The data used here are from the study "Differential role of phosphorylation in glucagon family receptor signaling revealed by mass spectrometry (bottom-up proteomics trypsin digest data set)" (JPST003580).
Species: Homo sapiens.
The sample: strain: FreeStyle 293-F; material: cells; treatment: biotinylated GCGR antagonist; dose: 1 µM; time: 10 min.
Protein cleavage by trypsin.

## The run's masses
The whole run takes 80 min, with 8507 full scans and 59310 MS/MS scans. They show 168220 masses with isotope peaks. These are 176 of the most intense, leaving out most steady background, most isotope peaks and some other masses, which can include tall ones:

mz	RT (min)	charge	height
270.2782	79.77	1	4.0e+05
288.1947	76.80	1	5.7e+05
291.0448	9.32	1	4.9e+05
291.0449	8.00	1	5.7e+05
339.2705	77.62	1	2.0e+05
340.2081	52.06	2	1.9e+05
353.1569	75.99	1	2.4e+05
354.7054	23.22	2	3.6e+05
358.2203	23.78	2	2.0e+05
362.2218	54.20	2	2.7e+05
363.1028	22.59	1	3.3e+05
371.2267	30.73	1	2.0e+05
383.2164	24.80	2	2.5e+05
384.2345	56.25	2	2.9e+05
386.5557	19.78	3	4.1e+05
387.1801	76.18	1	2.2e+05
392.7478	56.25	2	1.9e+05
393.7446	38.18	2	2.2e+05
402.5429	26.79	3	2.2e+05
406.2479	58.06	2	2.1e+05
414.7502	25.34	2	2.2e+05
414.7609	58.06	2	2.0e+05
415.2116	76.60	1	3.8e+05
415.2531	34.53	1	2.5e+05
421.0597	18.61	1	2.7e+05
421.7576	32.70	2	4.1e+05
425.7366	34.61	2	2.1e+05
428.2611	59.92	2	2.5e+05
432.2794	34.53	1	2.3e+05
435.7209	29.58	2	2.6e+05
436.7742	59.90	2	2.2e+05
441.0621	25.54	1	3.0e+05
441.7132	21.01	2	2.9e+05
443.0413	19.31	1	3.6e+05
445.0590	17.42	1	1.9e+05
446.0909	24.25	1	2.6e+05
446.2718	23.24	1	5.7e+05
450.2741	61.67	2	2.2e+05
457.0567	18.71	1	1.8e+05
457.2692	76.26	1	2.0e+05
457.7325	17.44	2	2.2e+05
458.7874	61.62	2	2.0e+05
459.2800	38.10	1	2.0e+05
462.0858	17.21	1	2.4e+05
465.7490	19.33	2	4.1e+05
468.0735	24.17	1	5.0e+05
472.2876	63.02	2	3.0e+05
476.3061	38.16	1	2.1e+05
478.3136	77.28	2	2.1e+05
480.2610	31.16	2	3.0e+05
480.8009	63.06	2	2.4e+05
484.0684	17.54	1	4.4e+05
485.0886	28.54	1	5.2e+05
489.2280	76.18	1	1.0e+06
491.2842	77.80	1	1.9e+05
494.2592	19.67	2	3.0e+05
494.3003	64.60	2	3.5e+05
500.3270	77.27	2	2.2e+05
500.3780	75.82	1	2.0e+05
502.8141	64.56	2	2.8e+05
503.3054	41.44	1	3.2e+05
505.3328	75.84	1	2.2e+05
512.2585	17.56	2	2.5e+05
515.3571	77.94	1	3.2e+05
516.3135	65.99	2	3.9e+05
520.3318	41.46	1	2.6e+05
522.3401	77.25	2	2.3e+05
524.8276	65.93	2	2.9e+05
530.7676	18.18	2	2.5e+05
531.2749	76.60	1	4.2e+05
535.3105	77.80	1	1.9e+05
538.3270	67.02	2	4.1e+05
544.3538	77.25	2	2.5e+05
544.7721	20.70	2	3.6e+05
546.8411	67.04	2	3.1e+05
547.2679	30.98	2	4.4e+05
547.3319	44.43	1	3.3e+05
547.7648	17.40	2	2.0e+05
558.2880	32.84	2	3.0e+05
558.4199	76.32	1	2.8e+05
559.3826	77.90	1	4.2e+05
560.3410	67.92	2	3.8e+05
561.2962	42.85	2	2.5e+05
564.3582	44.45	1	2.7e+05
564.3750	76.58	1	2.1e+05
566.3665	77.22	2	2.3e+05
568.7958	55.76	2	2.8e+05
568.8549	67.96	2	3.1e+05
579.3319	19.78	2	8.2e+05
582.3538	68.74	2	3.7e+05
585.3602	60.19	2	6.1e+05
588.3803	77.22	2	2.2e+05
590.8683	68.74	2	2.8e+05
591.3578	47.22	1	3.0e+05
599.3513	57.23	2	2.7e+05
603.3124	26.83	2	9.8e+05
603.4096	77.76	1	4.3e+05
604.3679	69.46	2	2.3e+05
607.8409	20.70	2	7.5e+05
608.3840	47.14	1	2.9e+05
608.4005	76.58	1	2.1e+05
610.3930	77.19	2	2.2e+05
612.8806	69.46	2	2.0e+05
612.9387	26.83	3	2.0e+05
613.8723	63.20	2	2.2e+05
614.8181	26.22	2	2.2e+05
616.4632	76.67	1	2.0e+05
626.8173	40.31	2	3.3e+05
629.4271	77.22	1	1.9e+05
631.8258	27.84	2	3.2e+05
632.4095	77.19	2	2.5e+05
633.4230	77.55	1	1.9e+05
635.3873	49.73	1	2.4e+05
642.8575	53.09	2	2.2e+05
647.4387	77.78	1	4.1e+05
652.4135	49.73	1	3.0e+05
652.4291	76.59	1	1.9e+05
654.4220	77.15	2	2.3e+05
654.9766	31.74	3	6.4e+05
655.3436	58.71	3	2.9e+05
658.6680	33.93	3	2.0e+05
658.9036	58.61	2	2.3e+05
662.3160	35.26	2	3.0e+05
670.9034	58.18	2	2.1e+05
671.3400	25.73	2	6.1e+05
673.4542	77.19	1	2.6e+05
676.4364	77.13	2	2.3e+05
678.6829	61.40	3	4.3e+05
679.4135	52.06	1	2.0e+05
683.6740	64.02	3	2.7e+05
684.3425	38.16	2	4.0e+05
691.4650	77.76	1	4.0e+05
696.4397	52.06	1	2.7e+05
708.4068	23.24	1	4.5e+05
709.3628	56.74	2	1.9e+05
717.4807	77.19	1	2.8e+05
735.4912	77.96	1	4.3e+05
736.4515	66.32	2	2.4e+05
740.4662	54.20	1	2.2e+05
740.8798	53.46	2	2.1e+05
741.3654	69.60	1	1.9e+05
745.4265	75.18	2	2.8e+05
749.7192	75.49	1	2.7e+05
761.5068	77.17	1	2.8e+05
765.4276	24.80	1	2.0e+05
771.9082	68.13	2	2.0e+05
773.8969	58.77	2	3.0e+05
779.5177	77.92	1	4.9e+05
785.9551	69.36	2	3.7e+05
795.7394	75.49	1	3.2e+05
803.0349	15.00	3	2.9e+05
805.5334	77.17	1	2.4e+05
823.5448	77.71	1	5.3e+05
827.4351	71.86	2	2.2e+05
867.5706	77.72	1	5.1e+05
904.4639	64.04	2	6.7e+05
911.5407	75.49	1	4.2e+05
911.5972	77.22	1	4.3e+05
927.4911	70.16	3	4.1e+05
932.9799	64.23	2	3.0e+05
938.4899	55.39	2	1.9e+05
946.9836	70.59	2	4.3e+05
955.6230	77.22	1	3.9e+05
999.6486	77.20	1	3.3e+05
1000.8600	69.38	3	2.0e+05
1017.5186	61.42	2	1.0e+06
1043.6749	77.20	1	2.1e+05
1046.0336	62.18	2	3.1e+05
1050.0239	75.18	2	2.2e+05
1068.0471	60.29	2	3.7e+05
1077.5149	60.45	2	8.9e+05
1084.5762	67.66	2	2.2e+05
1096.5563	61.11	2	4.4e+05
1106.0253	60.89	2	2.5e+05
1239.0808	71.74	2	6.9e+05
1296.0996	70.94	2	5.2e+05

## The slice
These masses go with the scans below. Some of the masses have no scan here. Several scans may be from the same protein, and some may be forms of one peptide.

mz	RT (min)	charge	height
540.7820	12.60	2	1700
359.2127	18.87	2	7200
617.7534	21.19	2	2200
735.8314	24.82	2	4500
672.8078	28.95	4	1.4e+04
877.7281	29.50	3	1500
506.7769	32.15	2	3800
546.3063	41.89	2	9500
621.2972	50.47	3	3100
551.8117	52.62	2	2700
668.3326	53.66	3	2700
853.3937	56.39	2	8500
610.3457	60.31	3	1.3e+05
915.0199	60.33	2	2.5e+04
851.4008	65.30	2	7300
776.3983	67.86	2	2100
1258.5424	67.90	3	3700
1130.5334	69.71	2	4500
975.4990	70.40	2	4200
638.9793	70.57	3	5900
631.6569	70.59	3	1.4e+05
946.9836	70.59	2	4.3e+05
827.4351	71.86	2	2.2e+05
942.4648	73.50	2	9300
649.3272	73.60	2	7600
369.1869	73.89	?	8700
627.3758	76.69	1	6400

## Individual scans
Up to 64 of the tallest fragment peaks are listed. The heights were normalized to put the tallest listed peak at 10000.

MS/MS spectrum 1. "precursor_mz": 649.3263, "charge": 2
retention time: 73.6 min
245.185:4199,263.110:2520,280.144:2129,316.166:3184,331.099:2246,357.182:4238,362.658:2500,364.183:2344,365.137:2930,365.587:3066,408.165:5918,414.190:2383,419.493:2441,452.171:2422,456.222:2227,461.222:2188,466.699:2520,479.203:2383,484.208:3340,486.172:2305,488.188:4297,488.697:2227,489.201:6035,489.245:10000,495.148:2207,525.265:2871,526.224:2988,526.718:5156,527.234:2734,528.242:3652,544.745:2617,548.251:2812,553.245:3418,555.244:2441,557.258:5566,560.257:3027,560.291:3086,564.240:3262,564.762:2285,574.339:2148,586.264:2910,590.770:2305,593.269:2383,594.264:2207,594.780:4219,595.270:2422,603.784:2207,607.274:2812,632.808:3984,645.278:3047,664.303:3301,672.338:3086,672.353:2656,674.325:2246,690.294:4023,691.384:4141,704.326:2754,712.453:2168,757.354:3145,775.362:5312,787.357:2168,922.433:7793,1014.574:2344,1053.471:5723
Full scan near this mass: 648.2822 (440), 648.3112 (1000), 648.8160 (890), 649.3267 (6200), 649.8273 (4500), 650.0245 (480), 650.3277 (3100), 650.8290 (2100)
Possible sequences:
- SYLENPAFMLL: secure
Fragment ions:
- y_2, 245.185
- y_6, 691.384
- b_3, 364.183
- b_5, 607.274
- b_6, 704.326
- b_7, 775.362
- b_8, 922.433
- b_9, 1053.471
- b_7-H2O, 757.354

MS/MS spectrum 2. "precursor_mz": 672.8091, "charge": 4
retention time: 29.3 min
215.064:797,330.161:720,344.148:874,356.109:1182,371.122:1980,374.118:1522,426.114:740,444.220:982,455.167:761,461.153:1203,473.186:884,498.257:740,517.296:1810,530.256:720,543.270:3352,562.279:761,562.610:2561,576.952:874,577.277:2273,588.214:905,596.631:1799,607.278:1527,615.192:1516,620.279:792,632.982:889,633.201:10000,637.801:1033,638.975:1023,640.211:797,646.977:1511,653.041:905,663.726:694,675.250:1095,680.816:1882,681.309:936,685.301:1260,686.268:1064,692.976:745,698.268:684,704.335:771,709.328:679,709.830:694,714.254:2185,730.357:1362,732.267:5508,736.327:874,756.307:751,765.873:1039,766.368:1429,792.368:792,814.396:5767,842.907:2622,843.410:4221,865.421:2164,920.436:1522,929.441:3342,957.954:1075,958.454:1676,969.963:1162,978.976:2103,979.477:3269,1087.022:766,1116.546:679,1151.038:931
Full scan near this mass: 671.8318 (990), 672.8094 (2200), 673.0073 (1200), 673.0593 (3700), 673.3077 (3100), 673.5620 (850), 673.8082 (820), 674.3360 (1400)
Possible sequences:
- [+57.0215]-DSEEDVVETPAVSHDEHTHQEIK: outside chance
- D[+57.0215]SEEDVVETPAVSHDEHTHQEIK: outside chance
Fragment ions under the best match:
- y_4, 517.296
- y_11²⁺, 680.816
- y_12²⁺, 730.357
- y_13²⁺, 765.873
- y_14²⁺, 814.396
- y_14³⁺, 543.270
- y_15³⁺, 576.952
- y_16²⁺, 929.441
- y_17²⁺, 978.976
- b_5, 633.201
- b_6, 732.267
- y_16-H2O²⁺, 920.436
- y_17-H2O²⁺, 969.963
- b_3-H2O, 371.122
- b_5-H2O, 615.192
- b_6-H2O, 714.254
- EDV internal, 344.148
- EED-H2O internal, 356.109
- EED internal, 374.118
- SEED internal, 461.153
- EEDV internal, 473.186
- y_13²⁺ M+1, 766.368
- y_17²⁺ M+1, 979.477

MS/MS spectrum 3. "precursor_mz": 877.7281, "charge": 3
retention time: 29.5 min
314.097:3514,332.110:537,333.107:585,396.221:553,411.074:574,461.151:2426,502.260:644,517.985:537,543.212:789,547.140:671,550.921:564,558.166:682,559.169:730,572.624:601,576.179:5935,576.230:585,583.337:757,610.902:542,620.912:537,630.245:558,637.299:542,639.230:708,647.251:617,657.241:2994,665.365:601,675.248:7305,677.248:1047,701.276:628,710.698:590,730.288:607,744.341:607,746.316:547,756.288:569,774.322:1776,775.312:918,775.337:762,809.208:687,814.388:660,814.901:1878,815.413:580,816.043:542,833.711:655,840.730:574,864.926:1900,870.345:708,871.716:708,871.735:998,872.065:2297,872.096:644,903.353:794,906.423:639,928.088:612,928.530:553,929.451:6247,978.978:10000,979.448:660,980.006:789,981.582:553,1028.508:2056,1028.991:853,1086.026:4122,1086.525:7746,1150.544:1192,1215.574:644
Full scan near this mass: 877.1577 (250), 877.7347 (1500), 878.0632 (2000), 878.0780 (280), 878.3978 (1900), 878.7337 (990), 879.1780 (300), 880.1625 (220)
Possible sequences:
- DSEEDVVETPAVSHDEHTHQEIK: probable
Fragment ions:
- y_10²⁺, 637.299
- y_14²⁺, 814.388
- y_15²⁺, 864.926
- y_16²⁺, 929.451
- y_17²⁺, 978.978
- y_18²⁺, 1028.508
- y_19²⁺, 1086.026
- y_20²⁺, 1150.544
- b_3, 332.110
- b_4, 461.151
- b_5, 576.179
- b_6, 675.248
- b_7, 774.322
- b_8, 903.353
- y_8-H2O²⁺, 502.260
- b_3-H2O, 314.097
- b_5-H2O, 558.166
- b_6-H2O, 657.241
- a_6, 647.251
- p-H2O³⁺, 871.735
- p-NH3³⁺, 872.065
- y_19²⁺ M+1, 1086.525

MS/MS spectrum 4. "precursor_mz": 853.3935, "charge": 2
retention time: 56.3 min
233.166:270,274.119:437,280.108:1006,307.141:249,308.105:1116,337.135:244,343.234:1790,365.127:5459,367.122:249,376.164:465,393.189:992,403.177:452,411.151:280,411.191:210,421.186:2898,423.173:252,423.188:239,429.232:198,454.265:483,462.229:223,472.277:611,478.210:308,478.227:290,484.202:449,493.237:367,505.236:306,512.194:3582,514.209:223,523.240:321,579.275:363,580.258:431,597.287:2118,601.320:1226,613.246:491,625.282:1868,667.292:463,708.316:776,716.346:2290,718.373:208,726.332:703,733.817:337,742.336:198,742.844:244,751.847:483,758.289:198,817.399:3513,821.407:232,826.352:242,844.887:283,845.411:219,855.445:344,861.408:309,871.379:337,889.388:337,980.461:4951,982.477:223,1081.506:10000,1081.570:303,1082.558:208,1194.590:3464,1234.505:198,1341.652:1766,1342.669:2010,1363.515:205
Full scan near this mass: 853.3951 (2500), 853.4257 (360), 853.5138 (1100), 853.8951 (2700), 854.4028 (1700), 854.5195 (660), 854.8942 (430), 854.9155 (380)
Possible sequences:
- GFC[+57.0215]FITYTDEEPVK: secure
Fragment ions:
- y_3, 343.234
- y_4, 472.277
- y_5, 601.320
- y_6, 716.346
- y_7, 817.399
- y_8, 980.461
- y_9, 1081.506
- y_10, 1194.590
- y_11, 1341.652
- b_3, 365.127
- b_4, 512.194
- b_5, 625.282
- b_6, 726.332
- b_7, 889.388
- b_10, 1234.505
- y_4-H2O, 454.265
- y_12-H2O²⁺, 742.336
- y_12-NH3²⁺, 742.844
- b_6-H2O, 708.316
- b_7-H2O, 871.379
- a_3, 337.135
- a_4, 484.202
- a_5, 597.287
- p-NH3²⁺, 844.887
- FC[+57.0215] internal, 308.105

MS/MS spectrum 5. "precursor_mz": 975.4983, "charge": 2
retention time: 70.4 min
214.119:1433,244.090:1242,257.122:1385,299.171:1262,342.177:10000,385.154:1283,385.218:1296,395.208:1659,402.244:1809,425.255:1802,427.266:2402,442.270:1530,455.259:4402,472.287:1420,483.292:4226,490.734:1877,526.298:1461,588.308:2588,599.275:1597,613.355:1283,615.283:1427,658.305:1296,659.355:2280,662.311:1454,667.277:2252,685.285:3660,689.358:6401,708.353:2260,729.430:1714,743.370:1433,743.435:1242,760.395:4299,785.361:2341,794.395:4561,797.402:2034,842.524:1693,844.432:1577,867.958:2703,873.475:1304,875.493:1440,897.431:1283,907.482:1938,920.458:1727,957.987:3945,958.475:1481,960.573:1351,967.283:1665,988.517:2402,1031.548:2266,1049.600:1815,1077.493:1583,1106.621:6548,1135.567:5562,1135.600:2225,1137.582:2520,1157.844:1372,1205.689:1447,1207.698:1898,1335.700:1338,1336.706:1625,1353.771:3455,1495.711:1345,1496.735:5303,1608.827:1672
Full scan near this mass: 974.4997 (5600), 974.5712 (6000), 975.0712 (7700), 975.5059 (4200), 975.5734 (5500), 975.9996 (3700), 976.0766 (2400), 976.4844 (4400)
Possible sequences:
- NVQIC[+57.0215]SIFDIATE[+57.0215]LNR: probable
Fragment ions:
- y_3, 402.244
- y_4, 588.308
- y_5, 689.358
- y_6, 760.395
- y_7, 873.475
- y_8, 988.517
- y_9, 1135.567
- y_11, 1335.700
- y_12, 1495.711
- y_13, 1608.827
- b_2, 214.119
- b_3, 342.177
- b_4, 455.259
- b_5, 615.283
- b_9, 1077.493
- y_3-NH3, 385.218
- y_6-NH3, 743.370
- y_11-H2O²⁺, 659.355
- b_6-NH3, 685.285
- b_7-H2O, 797.402
- a_4, 427.266
- y_11 M+1, 1336.706

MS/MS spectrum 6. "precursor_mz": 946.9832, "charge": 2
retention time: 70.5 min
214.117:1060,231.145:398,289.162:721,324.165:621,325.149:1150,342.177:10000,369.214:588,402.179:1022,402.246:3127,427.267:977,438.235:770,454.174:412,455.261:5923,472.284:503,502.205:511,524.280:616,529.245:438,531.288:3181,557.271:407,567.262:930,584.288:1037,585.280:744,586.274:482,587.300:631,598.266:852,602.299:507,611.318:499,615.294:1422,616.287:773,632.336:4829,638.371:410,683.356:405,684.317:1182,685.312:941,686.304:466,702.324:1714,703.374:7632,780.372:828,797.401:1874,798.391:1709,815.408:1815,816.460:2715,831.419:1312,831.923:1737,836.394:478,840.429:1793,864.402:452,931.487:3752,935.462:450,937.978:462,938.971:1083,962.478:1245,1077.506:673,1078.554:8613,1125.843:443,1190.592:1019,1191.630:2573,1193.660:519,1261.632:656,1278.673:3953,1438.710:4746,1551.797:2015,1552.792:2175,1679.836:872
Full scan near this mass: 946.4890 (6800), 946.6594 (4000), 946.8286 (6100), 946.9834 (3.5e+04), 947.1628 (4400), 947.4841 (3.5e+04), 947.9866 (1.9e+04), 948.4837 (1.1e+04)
Against scan 5, this peptide measures about 57.03 Da lighter. Recurring here: that scan's b_2, b_3, b_4, b_5, b_9 and y_3. Shifted by that mass: that scan's y_4 to 531.288, y_5 to 632.336, y_6 to 703.374, y_7 to 816.460, y_8 to 931.487.
Possible sequences:
- NVQIC[+57.0215]SIFDIATELNR: secure
Fragment ions:
- y_2, 289.162
- y_3, 402.246
- y_4, 531.288
- y_5, 632.336
- y_6, 703.374
- y_7, 816.460
- y_8, 931.487
- y_9, 1078.554
- y_10, 1191.630
- y_11, 1278.673
- y_12, 1438.710
- y_13, 1551.797
- y_14, 1679.836
- y_14²⁺, 840.429
- b_2, 214.117
- b_3, 342.177
- b_4, 455.261
- b_5, 615.294
- b_6, 702.324
- b_7, 815.408
- b_8, 962.478
- b_9, 1077.506
- b_10, 1190.592
- b_11, 1261.632
- y_14-H2O²⁺, 831.419
- y_14-NH3²⁺, 831.923
- b_3-H2O, 324.165
- b_3-NH3, 325.149
- b_4-NH3, 438.235
- b_5-NH3, 598.266
- b_6-H2O, 684.317
- b_7-H2O, 797.401
- b_7-NH3, 798.391
- a_4, 427.267
- a_5, 587.300
- p-H2O²⁺, 937.978
- QIC[+57.0215] internal, 402.179
- y_13 M+1, 1552.792

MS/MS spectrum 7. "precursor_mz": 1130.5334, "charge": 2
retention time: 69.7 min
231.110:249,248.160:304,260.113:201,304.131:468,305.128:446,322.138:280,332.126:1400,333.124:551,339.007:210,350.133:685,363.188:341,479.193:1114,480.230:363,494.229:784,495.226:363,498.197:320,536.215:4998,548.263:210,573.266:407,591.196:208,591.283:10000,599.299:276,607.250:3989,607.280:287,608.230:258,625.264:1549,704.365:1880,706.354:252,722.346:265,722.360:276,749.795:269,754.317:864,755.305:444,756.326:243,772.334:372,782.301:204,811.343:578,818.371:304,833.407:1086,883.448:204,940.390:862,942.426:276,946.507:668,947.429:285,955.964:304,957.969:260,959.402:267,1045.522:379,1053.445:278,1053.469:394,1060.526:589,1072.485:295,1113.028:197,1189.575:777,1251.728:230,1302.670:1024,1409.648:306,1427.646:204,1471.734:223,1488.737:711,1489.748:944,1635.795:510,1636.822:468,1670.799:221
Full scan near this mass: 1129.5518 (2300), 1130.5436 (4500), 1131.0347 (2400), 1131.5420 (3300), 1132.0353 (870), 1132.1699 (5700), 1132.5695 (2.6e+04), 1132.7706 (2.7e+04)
Possible sequences:
- E[+57.0215]YFGAFGEIENIELPMDTK: outside chance
- [+57.0215]-EYFGAFGEIENIELPMDTK: outside chance
Fragment ions under the best match:
- y_2, 248.160
- y_3, 363.188
- y_4, 494.229
- y_5, 591.283
- y_6, 704.365
- y_7, 833.407
- y_9, 1060.526
- y_10, 1189.575
- y_11, 1302.670
- y_13, 1488.737
- y_14, 1635.795
- y_17²⁺, 955.964
- b_2, 350.133
- b_5, 625.264
- b_6, 772.334
- b_12, 1427.646
- y_5-H2O, 573.266
- b_2-H2O, 332.126
- b_3-H2O, 479.193
- b_4-H2O, 536.215
- b_5-H2O, 607.250
- b_6-H2O, 754.317
- b_7-H2O, 811.343
- b_8-H2O, 940.390
- b_9-H2O, 1053.469
- b_12-H2O, 1409.648
- a_2, 322.138
- y_13 M+1, 1489.748

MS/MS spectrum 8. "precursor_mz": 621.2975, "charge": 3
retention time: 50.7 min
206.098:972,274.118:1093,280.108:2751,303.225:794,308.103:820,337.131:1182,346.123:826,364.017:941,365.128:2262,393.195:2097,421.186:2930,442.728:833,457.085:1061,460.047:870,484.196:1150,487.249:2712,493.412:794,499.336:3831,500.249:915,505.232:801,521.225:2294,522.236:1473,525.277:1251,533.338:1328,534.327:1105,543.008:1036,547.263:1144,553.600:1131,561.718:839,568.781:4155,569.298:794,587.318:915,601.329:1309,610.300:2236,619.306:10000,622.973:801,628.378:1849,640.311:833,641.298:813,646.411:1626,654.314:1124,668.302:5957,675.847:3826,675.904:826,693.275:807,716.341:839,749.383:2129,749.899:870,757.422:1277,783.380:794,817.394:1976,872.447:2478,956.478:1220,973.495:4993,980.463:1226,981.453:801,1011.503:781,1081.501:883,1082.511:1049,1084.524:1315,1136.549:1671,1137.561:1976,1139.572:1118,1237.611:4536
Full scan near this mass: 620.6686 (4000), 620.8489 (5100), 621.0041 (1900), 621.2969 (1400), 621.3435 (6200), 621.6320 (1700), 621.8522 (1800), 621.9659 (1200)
Possible sequences: unassigned

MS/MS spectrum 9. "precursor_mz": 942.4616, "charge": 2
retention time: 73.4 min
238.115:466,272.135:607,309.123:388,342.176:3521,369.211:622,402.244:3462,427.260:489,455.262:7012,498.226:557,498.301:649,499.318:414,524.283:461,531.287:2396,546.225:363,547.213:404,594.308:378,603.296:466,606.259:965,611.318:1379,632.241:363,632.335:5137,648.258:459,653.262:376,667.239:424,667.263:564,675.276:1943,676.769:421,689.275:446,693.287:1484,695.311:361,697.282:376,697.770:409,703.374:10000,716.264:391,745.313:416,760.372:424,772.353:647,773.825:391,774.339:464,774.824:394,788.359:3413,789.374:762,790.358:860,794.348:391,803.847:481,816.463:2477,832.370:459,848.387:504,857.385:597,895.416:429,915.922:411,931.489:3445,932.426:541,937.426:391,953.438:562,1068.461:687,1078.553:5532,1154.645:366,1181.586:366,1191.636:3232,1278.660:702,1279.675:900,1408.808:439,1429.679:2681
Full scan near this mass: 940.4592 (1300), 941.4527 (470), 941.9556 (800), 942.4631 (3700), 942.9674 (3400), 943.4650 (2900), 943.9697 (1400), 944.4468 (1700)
Against scan 6, the neutral mass is about 9.04 Da lighter. Recurring here: scan 6's y_4, y_5, y_6, y_7, y_8, y_9, y_10 and y_11. Shifted by that mass: that scan's b_5 to 606.259, b_6 to 693.287, b_8 to 953.438, b_9 to 1068.461, y_12 to 1429.679.
Possible sequences:
- NVQIC[+47.9847]SIFDIATELNR: probable
Fragment ions:
- y_3, 402.244
- y_4, 531.287
- y_5, 632.335
- y_6, 703.374
- y_7, 816.463
- y_8, 931.489
- y_9, 1078.553
- y_10, 1191.636
- y_11, 1278.660
- y_12, 1429.679
- b_3, 342.176
- b_4, 455.262
- b_5, 606.259
- b_6, 693.287
- b_8, 953.438
- b_9, 1068.461
- y_2-NH3, 272.135
- b_6-H2O, 675.276
- b_7-H2O, 788.359
- y_11 M+1, 1279.675

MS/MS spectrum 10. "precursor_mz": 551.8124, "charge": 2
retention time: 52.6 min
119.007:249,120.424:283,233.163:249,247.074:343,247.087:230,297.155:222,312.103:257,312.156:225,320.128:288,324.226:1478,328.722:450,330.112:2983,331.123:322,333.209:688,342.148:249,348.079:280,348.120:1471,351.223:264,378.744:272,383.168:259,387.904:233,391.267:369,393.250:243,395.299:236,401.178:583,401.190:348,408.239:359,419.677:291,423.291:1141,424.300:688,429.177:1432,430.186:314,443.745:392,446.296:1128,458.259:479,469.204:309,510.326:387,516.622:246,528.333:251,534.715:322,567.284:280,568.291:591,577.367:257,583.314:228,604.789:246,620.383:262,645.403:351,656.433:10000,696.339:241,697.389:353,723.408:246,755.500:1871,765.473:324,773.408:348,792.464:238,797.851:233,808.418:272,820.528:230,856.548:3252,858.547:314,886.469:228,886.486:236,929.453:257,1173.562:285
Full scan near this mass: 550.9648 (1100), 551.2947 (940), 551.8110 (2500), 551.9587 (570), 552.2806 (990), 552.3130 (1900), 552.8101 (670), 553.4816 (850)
Possible sequences:
- DMTVPILVSK: secure
Fragment ions:
- y_3, 333.209
- y_4, 446.296
- y_6, 656.433
- y_6²⁺, 328.722
- y_7, 755.500
- y_8, 856.548
- b_2, 247.074
- b_3, 348.120
- b_3-H2O, 330.112
- b_4-H2O, 429.177
- a_3, 320.128
- PIL internal, 324.226
- PILVS internal, 510.326

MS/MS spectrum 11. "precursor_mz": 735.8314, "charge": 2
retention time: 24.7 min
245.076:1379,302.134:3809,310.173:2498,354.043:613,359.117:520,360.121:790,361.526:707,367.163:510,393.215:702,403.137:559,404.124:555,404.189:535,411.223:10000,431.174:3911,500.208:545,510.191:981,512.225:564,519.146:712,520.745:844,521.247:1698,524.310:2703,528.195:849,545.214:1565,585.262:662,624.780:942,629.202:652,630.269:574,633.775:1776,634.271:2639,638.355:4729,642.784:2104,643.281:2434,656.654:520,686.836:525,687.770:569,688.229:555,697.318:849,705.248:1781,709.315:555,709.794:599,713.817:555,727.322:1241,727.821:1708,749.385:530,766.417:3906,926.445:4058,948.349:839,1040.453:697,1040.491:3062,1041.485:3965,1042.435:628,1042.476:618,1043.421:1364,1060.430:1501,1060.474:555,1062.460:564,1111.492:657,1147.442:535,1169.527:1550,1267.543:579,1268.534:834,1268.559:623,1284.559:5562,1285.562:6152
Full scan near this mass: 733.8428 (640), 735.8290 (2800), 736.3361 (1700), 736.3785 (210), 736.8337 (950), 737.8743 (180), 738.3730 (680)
Possible sequences:
- SVDENC[+57.0215]QNITYK: secure
Fragment ions:
- y_2, 310.173
- y_3, 411.223
- y_4, 524.310
- y_5, 638.355
- y_6, 766.417
- y_7, 926.445
- y_8, 1040.491
- y_8²⁺, 520.745
- y_9, 1169.527
- y_9²⁺, 585.262
- y_10, 1284.559
- y_10²⁺, 642.784
- b_3, 302.134
- b_4, 431.174
- b_5, 545.214
- b_6, 705.248
- b_9, 1060.430
- y_3-H2O, 393.215
- y_6-NH3, 749.385
- y_8-NH3²⁺, 512.225
- y_10-NH3, 1267.543
- y_10-H2O²⁺, 633.775
- y_10-NH3²⁺, 634.271
- b_5-NH3, 528.195
- b_6-NH3, 688.229
- b_9-H2O, 1042.435
- b_9-NH3, 1043.421
- p-NH3²⁺, 727.322
- DE internal, 245.076
- DEN internal, 359.117
- NC[+57.0215]Q internal, 403.137
- ENC[+57.0215] internal, 404.124
- DENC[+57.0215] internal, 519.146
- y_10²⁺ M+1, 643.281
- p-NH3²⁺ M+1, 727.821
- y_10 M+1, 1285.562

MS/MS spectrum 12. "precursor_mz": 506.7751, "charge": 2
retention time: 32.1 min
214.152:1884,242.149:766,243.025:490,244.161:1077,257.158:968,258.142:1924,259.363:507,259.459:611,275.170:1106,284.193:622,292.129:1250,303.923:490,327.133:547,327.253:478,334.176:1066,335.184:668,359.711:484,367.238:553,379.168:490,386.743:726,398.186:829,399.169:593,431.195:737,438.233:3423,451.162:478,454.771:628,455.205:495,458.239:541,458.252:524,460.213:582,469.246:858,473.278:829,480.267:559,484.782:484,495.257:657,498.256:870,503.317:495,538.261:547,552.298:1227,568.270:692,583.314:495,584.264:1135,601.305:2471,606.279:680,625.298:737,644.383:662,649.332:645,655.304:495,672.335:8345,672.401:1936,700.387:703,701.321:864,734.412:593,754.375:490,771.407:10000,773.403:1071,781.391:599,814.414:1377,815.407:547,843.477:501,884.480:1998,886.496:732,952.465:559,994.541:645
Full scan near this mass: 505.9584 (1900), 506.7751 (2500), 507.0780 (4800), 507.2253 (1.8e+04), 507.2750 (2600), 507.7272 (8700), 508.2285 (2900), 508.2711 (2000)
Possible sequences:
- [+57.0215]-ALVAYYQK: probable
Fragment ions:
- y_2, 275.170
- y_3, 438.233
- y_4, 601.305
- y_5, 672.335
- y_6, 771.407
- y_7, 884.480
- b_2, 242.149
- y_2-H2O, 257.158
- y_2-NH3, 258.142
- y_4-NH3, 584.264
- y_5-NH3, 655.304
- y_6-NH3, 754.375
- a_2, 214.152
- p-NH3²⁺, 498.256
- YQ internal, 292.129
- YY internal, 327.133
- VAY internal, 334.176

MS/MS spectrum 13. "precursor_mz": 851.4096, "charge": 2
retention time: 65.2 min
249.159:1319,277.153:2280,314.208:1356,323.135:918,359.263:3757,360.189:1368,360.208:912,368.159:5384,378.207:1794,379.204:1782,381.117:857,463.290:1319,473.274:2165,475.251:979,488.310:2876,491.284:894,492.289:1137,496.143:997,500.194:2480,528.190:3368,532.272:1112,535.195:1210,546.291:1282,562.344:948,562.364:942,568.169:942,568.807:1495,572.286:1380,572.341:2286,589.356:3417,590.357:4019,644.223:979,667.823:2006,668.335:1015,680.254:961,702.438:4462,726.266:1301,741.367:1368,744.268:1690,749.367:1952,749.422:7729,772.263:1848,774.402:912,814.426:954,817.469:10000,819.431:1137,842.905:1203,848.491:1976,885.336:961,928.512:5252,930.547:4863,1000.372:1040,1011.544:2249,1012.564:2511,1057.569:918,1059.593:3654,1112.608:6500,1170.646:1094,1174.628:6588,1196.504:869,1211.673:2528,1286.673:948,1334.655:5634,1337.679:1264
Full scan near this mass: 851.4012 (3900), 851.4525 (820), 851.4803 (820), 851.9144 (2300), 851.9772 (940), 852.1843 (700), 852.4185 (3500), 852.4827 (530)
Possible sequences:
- FGYC[+57.0215]DEIDLTELVK: secure
Fragment ions:
- y_3, 359.263
- y_4, 488.310
- y_5, 589.356
- y_6, 702.438
- y_7, 817.469
- y_8, 930.547
- y_9, 1059.593
- y_10, 1174.628
- y_11, 1334.655
- y_11²⁺, 667.823
- y_12²⁺, 749.367
- b_3, 368.159
- b_4, 528.190
- b_6, 772.263
- b_7, 885.336
- b_8, 1000.372
- b_10-H2O, 1196.504
- a_4, 500.194
- a_6, 744.268
- p-NH3²⁺, 842.905
- YC[+57.0215]DE internal, 568.169

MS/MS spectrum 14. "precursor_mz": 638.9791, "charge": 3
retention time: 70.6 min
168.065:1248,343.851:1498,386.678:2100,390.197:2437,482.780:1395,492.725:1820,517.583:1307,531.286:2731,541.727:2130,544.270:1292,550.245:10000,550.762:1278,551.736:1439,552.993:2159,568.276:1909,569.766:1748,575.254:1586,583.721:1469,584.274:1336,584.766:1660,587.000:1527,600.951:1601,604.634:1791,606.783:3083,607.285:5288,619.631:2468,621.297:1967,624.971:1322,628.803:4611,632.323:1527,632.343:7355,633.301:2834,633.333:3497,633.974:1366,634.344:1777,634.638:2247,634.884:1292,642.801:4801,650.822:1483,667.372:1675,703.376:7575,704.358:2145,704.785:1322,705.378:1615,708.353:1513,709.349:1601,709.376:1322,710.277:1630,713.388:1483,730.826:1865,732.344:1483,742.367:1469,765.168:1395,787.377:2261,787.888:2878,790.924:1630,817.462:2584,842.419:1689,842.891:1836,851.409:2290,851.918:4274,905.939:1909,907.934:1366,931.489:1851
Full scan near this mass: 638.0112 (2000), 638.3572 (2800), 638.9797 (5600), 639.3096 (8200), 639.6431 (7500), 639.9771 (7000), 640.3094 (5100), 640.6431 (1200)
Possible sequences:
- NVQIC[+57.0215]SIFDIATELNR plus a sodium ion in place of a proton (+21.982 Da), site not determined: outside chance
Fragment ions:
- y_4, 531.286
- y_5, 632.343
- y_6, 703.376
- y_9²⁺, 550.762
- y_11²⁺, 650.822
- y_12²⁺, 730.826
- y_13²⁺, 787.377
- y_14²⁺, 851.409
- y_14-H2O²⁺, 842.419
- y_14-NH3²⁺, 842.891
- p-NH3³⁺, 633.301

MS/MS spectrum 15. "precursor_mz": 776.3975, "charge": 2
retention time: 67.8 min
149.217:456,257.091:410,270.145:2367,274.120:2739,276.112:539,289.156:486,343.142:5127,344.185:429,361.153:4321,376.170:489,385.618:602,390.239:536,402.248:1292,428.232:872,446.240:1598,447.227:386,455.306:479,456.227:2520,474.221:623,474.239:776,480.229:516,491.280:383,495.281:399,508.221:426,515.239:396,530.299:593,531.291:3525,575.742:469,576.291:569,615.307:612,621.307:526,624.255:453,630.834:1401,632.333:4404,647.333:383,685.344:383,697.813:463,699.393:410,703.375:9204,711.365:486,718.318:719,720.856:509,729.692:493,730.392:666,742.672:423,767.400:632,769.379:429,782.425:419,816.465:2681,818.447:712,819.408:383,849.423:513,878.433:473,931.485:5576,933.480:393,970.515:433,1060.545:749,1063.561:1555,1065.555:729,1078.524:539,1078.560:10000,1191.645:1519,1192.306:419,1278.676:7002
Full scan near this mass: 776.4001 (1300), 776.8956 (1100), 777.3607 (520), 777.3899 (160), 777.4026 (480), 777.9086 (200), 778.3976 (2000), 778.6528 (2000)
Compared with scan 6, this peptide measures about 341.17 Da lighter. Shared peaks include that scan's y_4, y_5, y_6, y_7, y_8, y_9, y_10 and y_11. Shifted by that mass: scan 6's b_5 to 274.120 (b_2 here), b_6 to 361.153 (b_3 here), b_7 to 474.239 (b_4 here), b_8 to 621.307 (b_5 here), b_10 to 849.423 (b_7 here).
Possible sequences:
- IC[+57.0215]SIFDIATELNR: secure
Fragment ions:
- y_3, 402.248
- y_4, 531.291
- y_5, 632.333
- y_6, 703.375
- y_7, 816.465
- y_8, 931.485
- y_9, 1078.560
- y_10, 1191.645
- y_11, 1278.676
- b_2, 274.120
- b_3, 361.153
- b_4, 474.239
- b_5, 621.307
- b_7, 849.423
- y_5-NH3, 615.307
- y_9-H2O, 1060.545
- y_11-H2O²⁺, 630.834
- b_3-H2O, 343.142
- b_4-H2O, 456.227
- b_6-H2O, 718.318
- p-H2O²⁺, 767.400
- TEL internal, 344.185
- FDIA internal, 447.227
- C[+57.0215]SIF internal, 508.221

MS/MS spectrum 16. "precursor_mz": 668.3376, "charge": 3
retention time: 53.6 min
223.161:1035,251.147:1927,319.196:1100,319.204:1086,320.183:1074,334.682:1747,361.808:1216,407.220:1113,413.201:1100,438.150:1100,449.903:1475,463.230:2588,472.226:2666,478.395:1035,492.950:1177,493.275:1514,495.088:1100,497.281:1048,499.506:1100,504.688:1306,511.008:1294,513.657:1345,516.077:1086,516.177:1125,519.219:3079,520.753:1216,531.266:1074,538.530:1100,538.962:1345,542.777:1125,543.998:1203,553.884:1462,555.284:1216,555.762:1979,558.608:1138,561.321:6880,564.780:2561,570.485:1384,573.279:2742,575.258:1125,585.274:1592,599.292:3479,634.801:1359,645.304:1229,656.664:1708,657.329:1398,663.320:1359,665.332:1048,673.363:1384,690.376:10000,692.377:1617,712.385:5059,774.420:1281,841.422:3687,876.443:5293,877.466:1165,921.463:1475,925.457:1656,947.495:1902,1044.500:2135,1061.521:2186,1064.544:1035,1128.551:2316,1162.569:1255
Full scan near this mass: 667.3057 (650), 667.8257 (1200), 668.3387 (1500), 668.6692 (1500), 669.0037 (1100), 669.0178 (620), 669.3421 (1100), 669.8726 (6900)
Possible sequences:
- IHAYNLETNAWEEIATK: secure
Fragment ions:
- y_3, 319.196
- y_5, 561.321
- y_6, 690.376
- y_7, 876.443
- y_8, 947.495
- y_9, 1061.521
- y_9²⁺, 531.266
- y_10, 1162.569
- b_2, 251.147
- b_5, 599.292
- b_6, 712.385
- b_7, 841.422
- b_11²⁺, 657.329
- y_9-NH3, 1044.500
- y_10-NH3²⁺, 573.279
- b_8-NH3, 925.457
- b_8-NH3²⁺, 463.230
- b_10-NH3²⁺, 555.762

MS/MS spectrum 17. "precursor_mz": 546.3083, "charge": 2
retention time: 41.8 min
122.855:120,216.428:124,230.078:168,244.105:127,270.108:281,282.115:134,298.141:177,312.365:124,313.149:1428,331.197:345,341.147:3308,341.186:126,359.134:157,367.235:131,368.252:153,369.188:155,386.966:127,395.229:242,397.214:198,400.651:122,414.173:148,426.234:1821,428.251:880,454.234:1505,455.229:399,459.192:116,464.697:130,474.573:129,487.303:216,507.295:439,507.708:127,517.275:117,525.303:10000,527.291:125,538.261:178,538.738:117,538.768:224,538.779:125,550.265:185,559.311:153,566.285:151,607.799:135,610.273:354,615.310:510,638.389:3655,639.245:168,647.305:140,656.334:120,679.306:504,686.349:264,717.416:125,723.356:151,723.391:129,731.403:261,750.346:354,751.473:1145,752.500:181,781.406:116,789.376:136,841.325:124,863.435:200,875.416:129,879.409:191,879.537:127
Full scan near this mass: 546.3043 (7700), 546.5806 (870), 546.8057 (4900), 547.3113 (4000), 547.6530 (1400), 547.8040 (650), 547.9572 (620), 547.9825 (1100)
Possible sequences:
- [-17.0265]-QTGAILPPSPK: secure
Fragment ions:
- y_3, 331.197
- y_4, 428.251
- y_5, 525.303
- y_6, 638.389
- y_7, 751.473
- y_9, 879.537
- b_3, 270.108
- b_4, 341.147
- b_5, 454.234
- y_5-H2O, 507.295
- y_7-H2O²⁺, 367.235
- a_4, 313.149
- a_5, 426.234
- LPPS internal, 395.229

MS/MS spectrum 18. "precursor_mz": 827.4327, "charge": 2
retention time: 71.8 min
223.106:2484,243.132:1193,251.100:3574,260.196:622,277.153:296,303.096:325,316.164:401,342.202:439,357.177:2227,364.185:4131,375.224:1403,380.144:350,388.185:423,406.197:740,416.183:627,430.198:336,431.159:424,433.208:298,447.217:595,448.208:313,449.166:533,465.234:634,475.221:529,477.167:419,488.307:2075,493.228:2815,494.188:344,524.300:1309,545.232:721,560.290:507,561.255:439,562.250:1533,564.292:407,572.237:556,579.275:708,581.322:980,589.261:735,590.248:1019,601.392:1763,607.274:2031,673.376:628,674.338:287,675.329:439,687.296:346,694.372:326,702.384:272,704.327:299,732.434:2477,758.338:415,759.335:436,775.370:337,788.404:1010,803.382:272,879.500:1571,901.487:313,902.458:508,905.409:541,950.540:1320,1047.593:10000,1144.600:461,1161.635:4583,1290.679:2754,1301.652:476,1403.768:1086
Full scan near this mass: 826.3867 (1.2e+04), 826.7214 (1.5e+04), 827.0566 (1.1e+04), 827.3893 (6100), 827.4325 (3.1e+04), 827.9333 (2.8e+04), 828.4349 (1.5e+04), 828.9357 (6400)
Against scan 1, the neutral mass is about 356.21 Da heavier. Shared peaks include scan 1's b_3, b_5, b_6 and b_7. Shifted by that mass: scan 1's y_2 to 601.392 (y_5 here), y_6 to 1047.593 (y_9 here).
Possible sequences:
- SYLENPAFMLLDLK: secure
Fragment ions:
- y_2, 260.196
- y_3, 375.224
- y_4, 488.307
- y_5, 601.392
- y_6, 732.434
- y_7, 879.500
- y_8, 950.540
- y_9, 1047.593
- y_9²⁺, 524.300
- y_10, 1161.635
- y_10²⁺, 581.322
- y_11, 1290.679
- y_12, 1403.768
- y_12²⁺, 702.384
- b_2, 251.100
- b_3, 364.185
- b_4, 493.228
- b_5, 607.274
- b_6, 704.327
- b_7, 775.370
- y_10-NH3, 1144.600
- b_4-H2O, 475.221
- b_5-H2O, 589.261
- b_5-NH3, 590.248
- b_6-NH3, 687.296
- b_7-NH3, 758.338
- b_8-NH3, 905.409
- a_2, 223.106
- a_4, 465.234
- a_5, 579.275
- YL internal, 277.153
- PAF internal, 316.164
- LLD internal, 342.202
- LEN internal, 357.177
- YLE-H2O internal, 388.185
- YLE internal, 406.197
- PAFML internal, 560.290
- PAFMLL internal, 673.376

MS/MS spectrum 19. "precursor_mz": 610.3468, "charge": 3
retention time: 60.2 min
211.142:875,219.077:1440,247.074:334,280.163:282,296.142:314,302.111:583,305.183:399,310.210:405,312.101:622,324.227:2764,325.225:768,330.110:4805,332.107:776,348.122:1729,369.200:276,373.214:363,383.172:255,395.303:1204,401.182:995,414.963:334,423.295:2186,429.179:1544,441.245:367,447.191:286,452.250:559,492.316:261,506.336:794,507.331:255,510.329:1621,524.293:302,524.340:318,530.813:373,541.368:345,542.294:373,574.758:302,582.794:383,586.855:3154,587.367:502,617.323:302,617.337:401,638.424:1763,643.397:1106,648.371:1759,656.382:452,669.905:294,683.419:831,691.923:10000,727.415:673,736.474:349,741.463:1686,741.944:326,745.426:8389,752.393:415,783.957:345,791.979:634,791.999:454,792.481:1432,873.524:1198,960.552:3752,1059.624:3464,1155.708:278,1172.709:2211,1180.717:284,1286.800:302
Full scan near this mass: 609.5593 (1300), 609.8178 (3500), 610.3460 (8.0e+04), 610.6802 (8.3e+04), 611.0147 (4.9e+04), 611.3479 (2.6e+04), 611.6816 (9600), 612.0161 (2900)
Compared with scan 10, the neutral mass is about 726.41 Da heavier. Shared peaks include scan 10's b_2 and b_3. Shifted by that mass, divided by the ion's charge: scan 10's y_3 to 1059.624 (y_10 here), y_4 to 1172.709 (y_11 here), y_6²⁺ to 691.923 (y_13²⁺ here).
Possible sequences:
- DMTVPILVSKPPVFTGK: secure
Fragment ions:
- y_3, 305.183
- y_4, 452.250
- y_6, 648.371
- y_7, 745.426
- y_7²⁺, 373.214
- y_8, 873.524
- y_9, 960.552
- y_10, 1059.624
- y_11, 1172.709
- y_11²⁺, 586.855
- y_12²⁺, 643.397
- y_13²⁺, 691.923
- y_14²⁺, 741.463
- y_15²⁺, 791.979
- b_2, 247.074
- b_3, 348.122
- b_4, 447.191
- y_7-H2O, 727.415
- y_13-NH3²⁺, 683.419
- b_3-H2O, 330.110
- b_4-H2O, 429.179
- b_7-H2O, 752.393
- a_2, 219.077
- VPI internal, 310.210
- PIL internal, 324.227
- VPIL internal, 423.295
- PILVS internal, 510.329
- PPVFT internal, 542.294
- PILVSK internal, 638.424

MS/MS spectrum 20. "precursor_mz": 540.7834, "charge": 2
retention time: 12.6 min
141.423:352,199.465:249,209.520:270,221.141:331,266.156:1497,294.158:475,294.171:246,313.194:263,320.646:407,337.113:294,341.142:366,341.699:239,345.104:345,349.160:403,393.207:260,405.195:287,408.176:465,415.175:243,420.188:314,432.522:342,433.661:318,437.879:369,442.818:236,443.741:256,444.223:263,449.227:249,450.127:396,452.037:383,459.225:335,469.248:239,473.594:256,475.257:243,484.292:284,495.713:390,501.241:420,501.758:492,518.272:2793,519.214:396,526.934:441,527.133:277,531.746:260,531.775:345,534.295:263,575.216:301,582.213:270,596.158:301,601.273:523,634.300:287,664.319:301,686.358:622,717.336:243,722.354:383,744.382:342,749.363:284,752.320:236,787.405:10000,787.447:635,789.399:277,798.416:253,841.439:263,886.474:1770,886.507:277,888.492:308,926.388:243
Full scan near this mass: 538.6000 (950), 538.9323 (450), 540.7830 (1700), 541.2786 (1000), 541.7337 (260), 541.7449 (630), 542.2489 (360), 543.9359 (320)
Possible sequences:
- H[+57.0215]VTAQQPSR: uncertain
- [+57.0215]-HVTAQQPSR: outside chance
Fragment ions under the best match:
- y_6, 686.358
- y_7, 787.405
- y_8, 886.474
- y_8²⁺, 443.741
- b_2, 294.158
- b_6, 722.354
- y_4-H2O, 469.248
- p-H2O²⁺, 531.775

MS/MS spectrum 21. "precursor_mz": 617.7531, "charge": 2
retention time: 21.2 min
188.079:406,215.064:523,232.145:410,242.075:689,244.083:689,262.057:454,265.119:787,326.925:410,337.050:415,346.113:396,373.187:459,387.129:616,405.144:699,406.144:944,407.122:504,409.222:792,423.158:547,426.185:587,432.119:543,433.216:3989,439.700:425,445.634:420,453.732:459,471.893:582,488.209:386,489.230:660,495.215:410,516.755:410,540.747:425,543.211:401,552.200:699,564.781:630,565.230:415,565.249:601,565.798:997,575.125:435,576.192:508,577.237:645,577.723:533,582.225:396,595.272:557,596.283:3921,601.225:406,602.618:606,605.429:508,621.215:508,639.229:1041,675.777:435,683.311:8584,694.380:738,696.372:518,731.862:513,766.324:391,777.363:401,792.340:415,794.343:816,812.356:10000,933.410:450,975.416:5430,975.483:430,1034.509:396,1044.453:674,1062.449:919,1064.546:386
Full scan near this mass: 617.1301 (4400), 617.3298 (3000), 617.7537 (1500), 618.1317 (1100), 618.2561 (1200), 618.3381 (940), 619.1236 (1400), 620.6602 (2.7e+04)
Possible sequences:
- [+57.0215]-DSYESYGNSR: probable
Fragment ions:
- y_4, 433.216
- y_5, 596.283
- y_6, 683.311
- y_7, 812.356
- y_8, 975.416
- y_8²⁺, 488.209
- y_9, 1062.449
- b_3, 423.158
- b_4, 552.200
- b_5, 639.229
- y_7-H2O, 794.343
- y_9-H2O, 1044.453
- b_2-H2O, 242.075
- b_3-H2O, 405.144
- b_5-H2O, 621.215
- YESY internal, 543.211

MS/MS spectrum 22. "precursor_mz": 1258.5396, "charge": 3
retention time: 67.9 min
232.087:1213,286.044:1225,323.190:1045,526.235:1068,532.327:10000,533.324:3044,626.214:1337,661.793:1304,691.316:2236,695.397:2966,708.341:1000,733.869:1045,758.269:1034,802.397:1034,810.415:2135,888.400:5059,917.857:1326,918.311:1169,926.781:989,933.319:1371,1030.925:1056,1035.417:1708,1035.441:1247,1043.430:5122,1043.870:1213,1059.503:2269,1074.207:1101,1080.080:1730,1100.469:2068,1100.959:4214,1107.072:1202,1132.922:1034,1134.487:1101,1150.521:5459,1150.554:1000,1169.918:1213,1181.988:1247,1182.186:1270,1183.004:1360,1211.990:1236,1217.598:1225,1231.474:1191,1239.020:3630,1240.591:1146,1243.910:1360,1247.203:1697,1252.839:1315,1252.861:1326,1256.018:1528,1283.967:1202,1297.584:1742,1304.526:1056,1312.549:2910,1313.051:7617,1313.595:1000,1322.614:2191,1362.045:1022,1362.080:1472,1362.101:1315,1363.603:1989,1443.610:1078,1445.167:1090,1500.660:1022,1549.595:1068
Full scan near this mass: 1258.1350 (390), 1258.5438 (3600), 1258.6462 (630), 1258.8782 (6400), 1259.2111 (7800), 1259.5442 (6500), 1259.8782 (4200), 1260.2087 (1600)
Possible sequences:
- C[+57.0215]VADNTNLYVFGGYNPDYDESGGPDNEDYPLFR: probable
Fragment ions:
- y_4, 532.327
- y_5, 695.397
- y_6, 810.415
- y_11, 1322.614
- y_11²⁺, 661.793
- y_18²⁺, 1043.430
- y_19²⁺, 1100.469
- y_20²⁺, 1181.988
- y_22²⁺, 1239.020
- y_23²⁺, 1312.549
- y_24²⁺, 1362.080
- y_25²⁺, 1443.610
- b_8, 888.400
- b_10, 1150.521
- b_11, 1297.584
- b_7-NH3, 758.269
- p-NH3³⁺, 1252.861
- y_23²⁺ M+1, 1313.051

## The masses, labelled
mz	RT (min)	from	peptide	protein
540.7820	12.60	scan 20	H[+57.0215]VTAQQPSR (uncertain)	HNRNPDL, if the peptide is right
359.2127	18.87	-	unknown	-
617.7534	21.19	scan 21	[+57.0215]-DSYESYGNSR	RBMX (or a close relative)
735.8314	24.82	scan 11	SVDENC[+57.0215]QNITYK	DBT
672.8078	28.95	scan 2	[+57.0215]-DSEEDVVETPAVSHDEHTHQEIK (only a guess)	DBT, if the peptide is right
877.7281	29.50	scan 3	DSEEDVVETPAVSHDEHTHQEIK	DBT
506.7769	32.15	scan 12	[+57.0215]-ALVAYYQK	RPS16
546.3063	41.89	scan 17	[-17.0265]-QTGAILPPSPK	DBT
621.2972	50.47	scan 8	unknown	-
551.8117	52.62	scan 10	DMTVPILVSK	DBT
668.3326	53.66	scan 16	IHAYNLETNAWEEIATK	KLHDC10
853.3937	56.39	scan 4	GFC[+57.0215]FITYTDEEPVK	HNRNPDL
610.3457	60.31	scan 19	DMTVPILVSKPPVFTGK	DBT
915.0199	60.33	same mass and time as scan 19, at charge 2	DMTVPILVSKPPVFTGK	DBT
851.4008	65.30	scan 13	FGYC[+57.0215]DEIDLTELVK	DBT
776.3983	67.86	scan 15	IC[+57.0215]SIFDIATELNR	DBT
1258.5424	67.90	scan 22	C[+57.0215]VADNTNLYVFGGYNPDYDESGGPDNEDYPLFR	KLHDC10
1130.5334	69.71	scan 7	E[+57.0215]YFGAFGEIENIELPMDTK (only a guess)	HNRNPDL, if the peptide is right
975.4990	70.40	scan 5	NVQIC[+57.0215]SIFDIATE[+57.0215]LNR	DBT
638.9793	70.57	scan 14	NVQIC[+57.0215]SIFDIATELNR + a sodium ion in place of a proton (+21.982 Da) (site open) (only a guess)	DBT, if the peptide is right
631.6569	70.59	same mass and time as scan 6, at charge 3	NVQIC[+57.0215]SIFDIATELNR	DBT
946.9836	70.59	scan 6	NVQIC[+57.0215]SIFDIATELNR	DBT
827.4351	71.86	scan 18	SYLENPAFMLLDLK	DBT
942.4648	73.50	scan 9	NVQIC[+47.9847]SIFDIATELNR	DBT
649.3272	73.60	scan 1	SYLENPAFMLL	DBT
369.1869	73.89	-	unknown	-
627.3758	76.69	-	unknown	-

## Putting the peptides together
- Scans 1, 3, 5, 6, 9, 10, 11, 13, 15, 17, 18 and 19: 10 peptides of Lipoamide acyltransferase component of branched-chain alpha-keto acid dehydrogenase complex, mitochondrial (DBT, P11182). These scans cover residues 145-167, 212-222, 234-250, 276-289, 328-339, 361-376 and 469-482 of its 482 residues. Scans 2 and 14 may belong here too.
- Scans 16 and 22: 2 peptides of Kelch domain-containing protein 10 (KLHDC10, Q6PID8). These scans cover residues 97-129 and 289-305 of its 442 residues.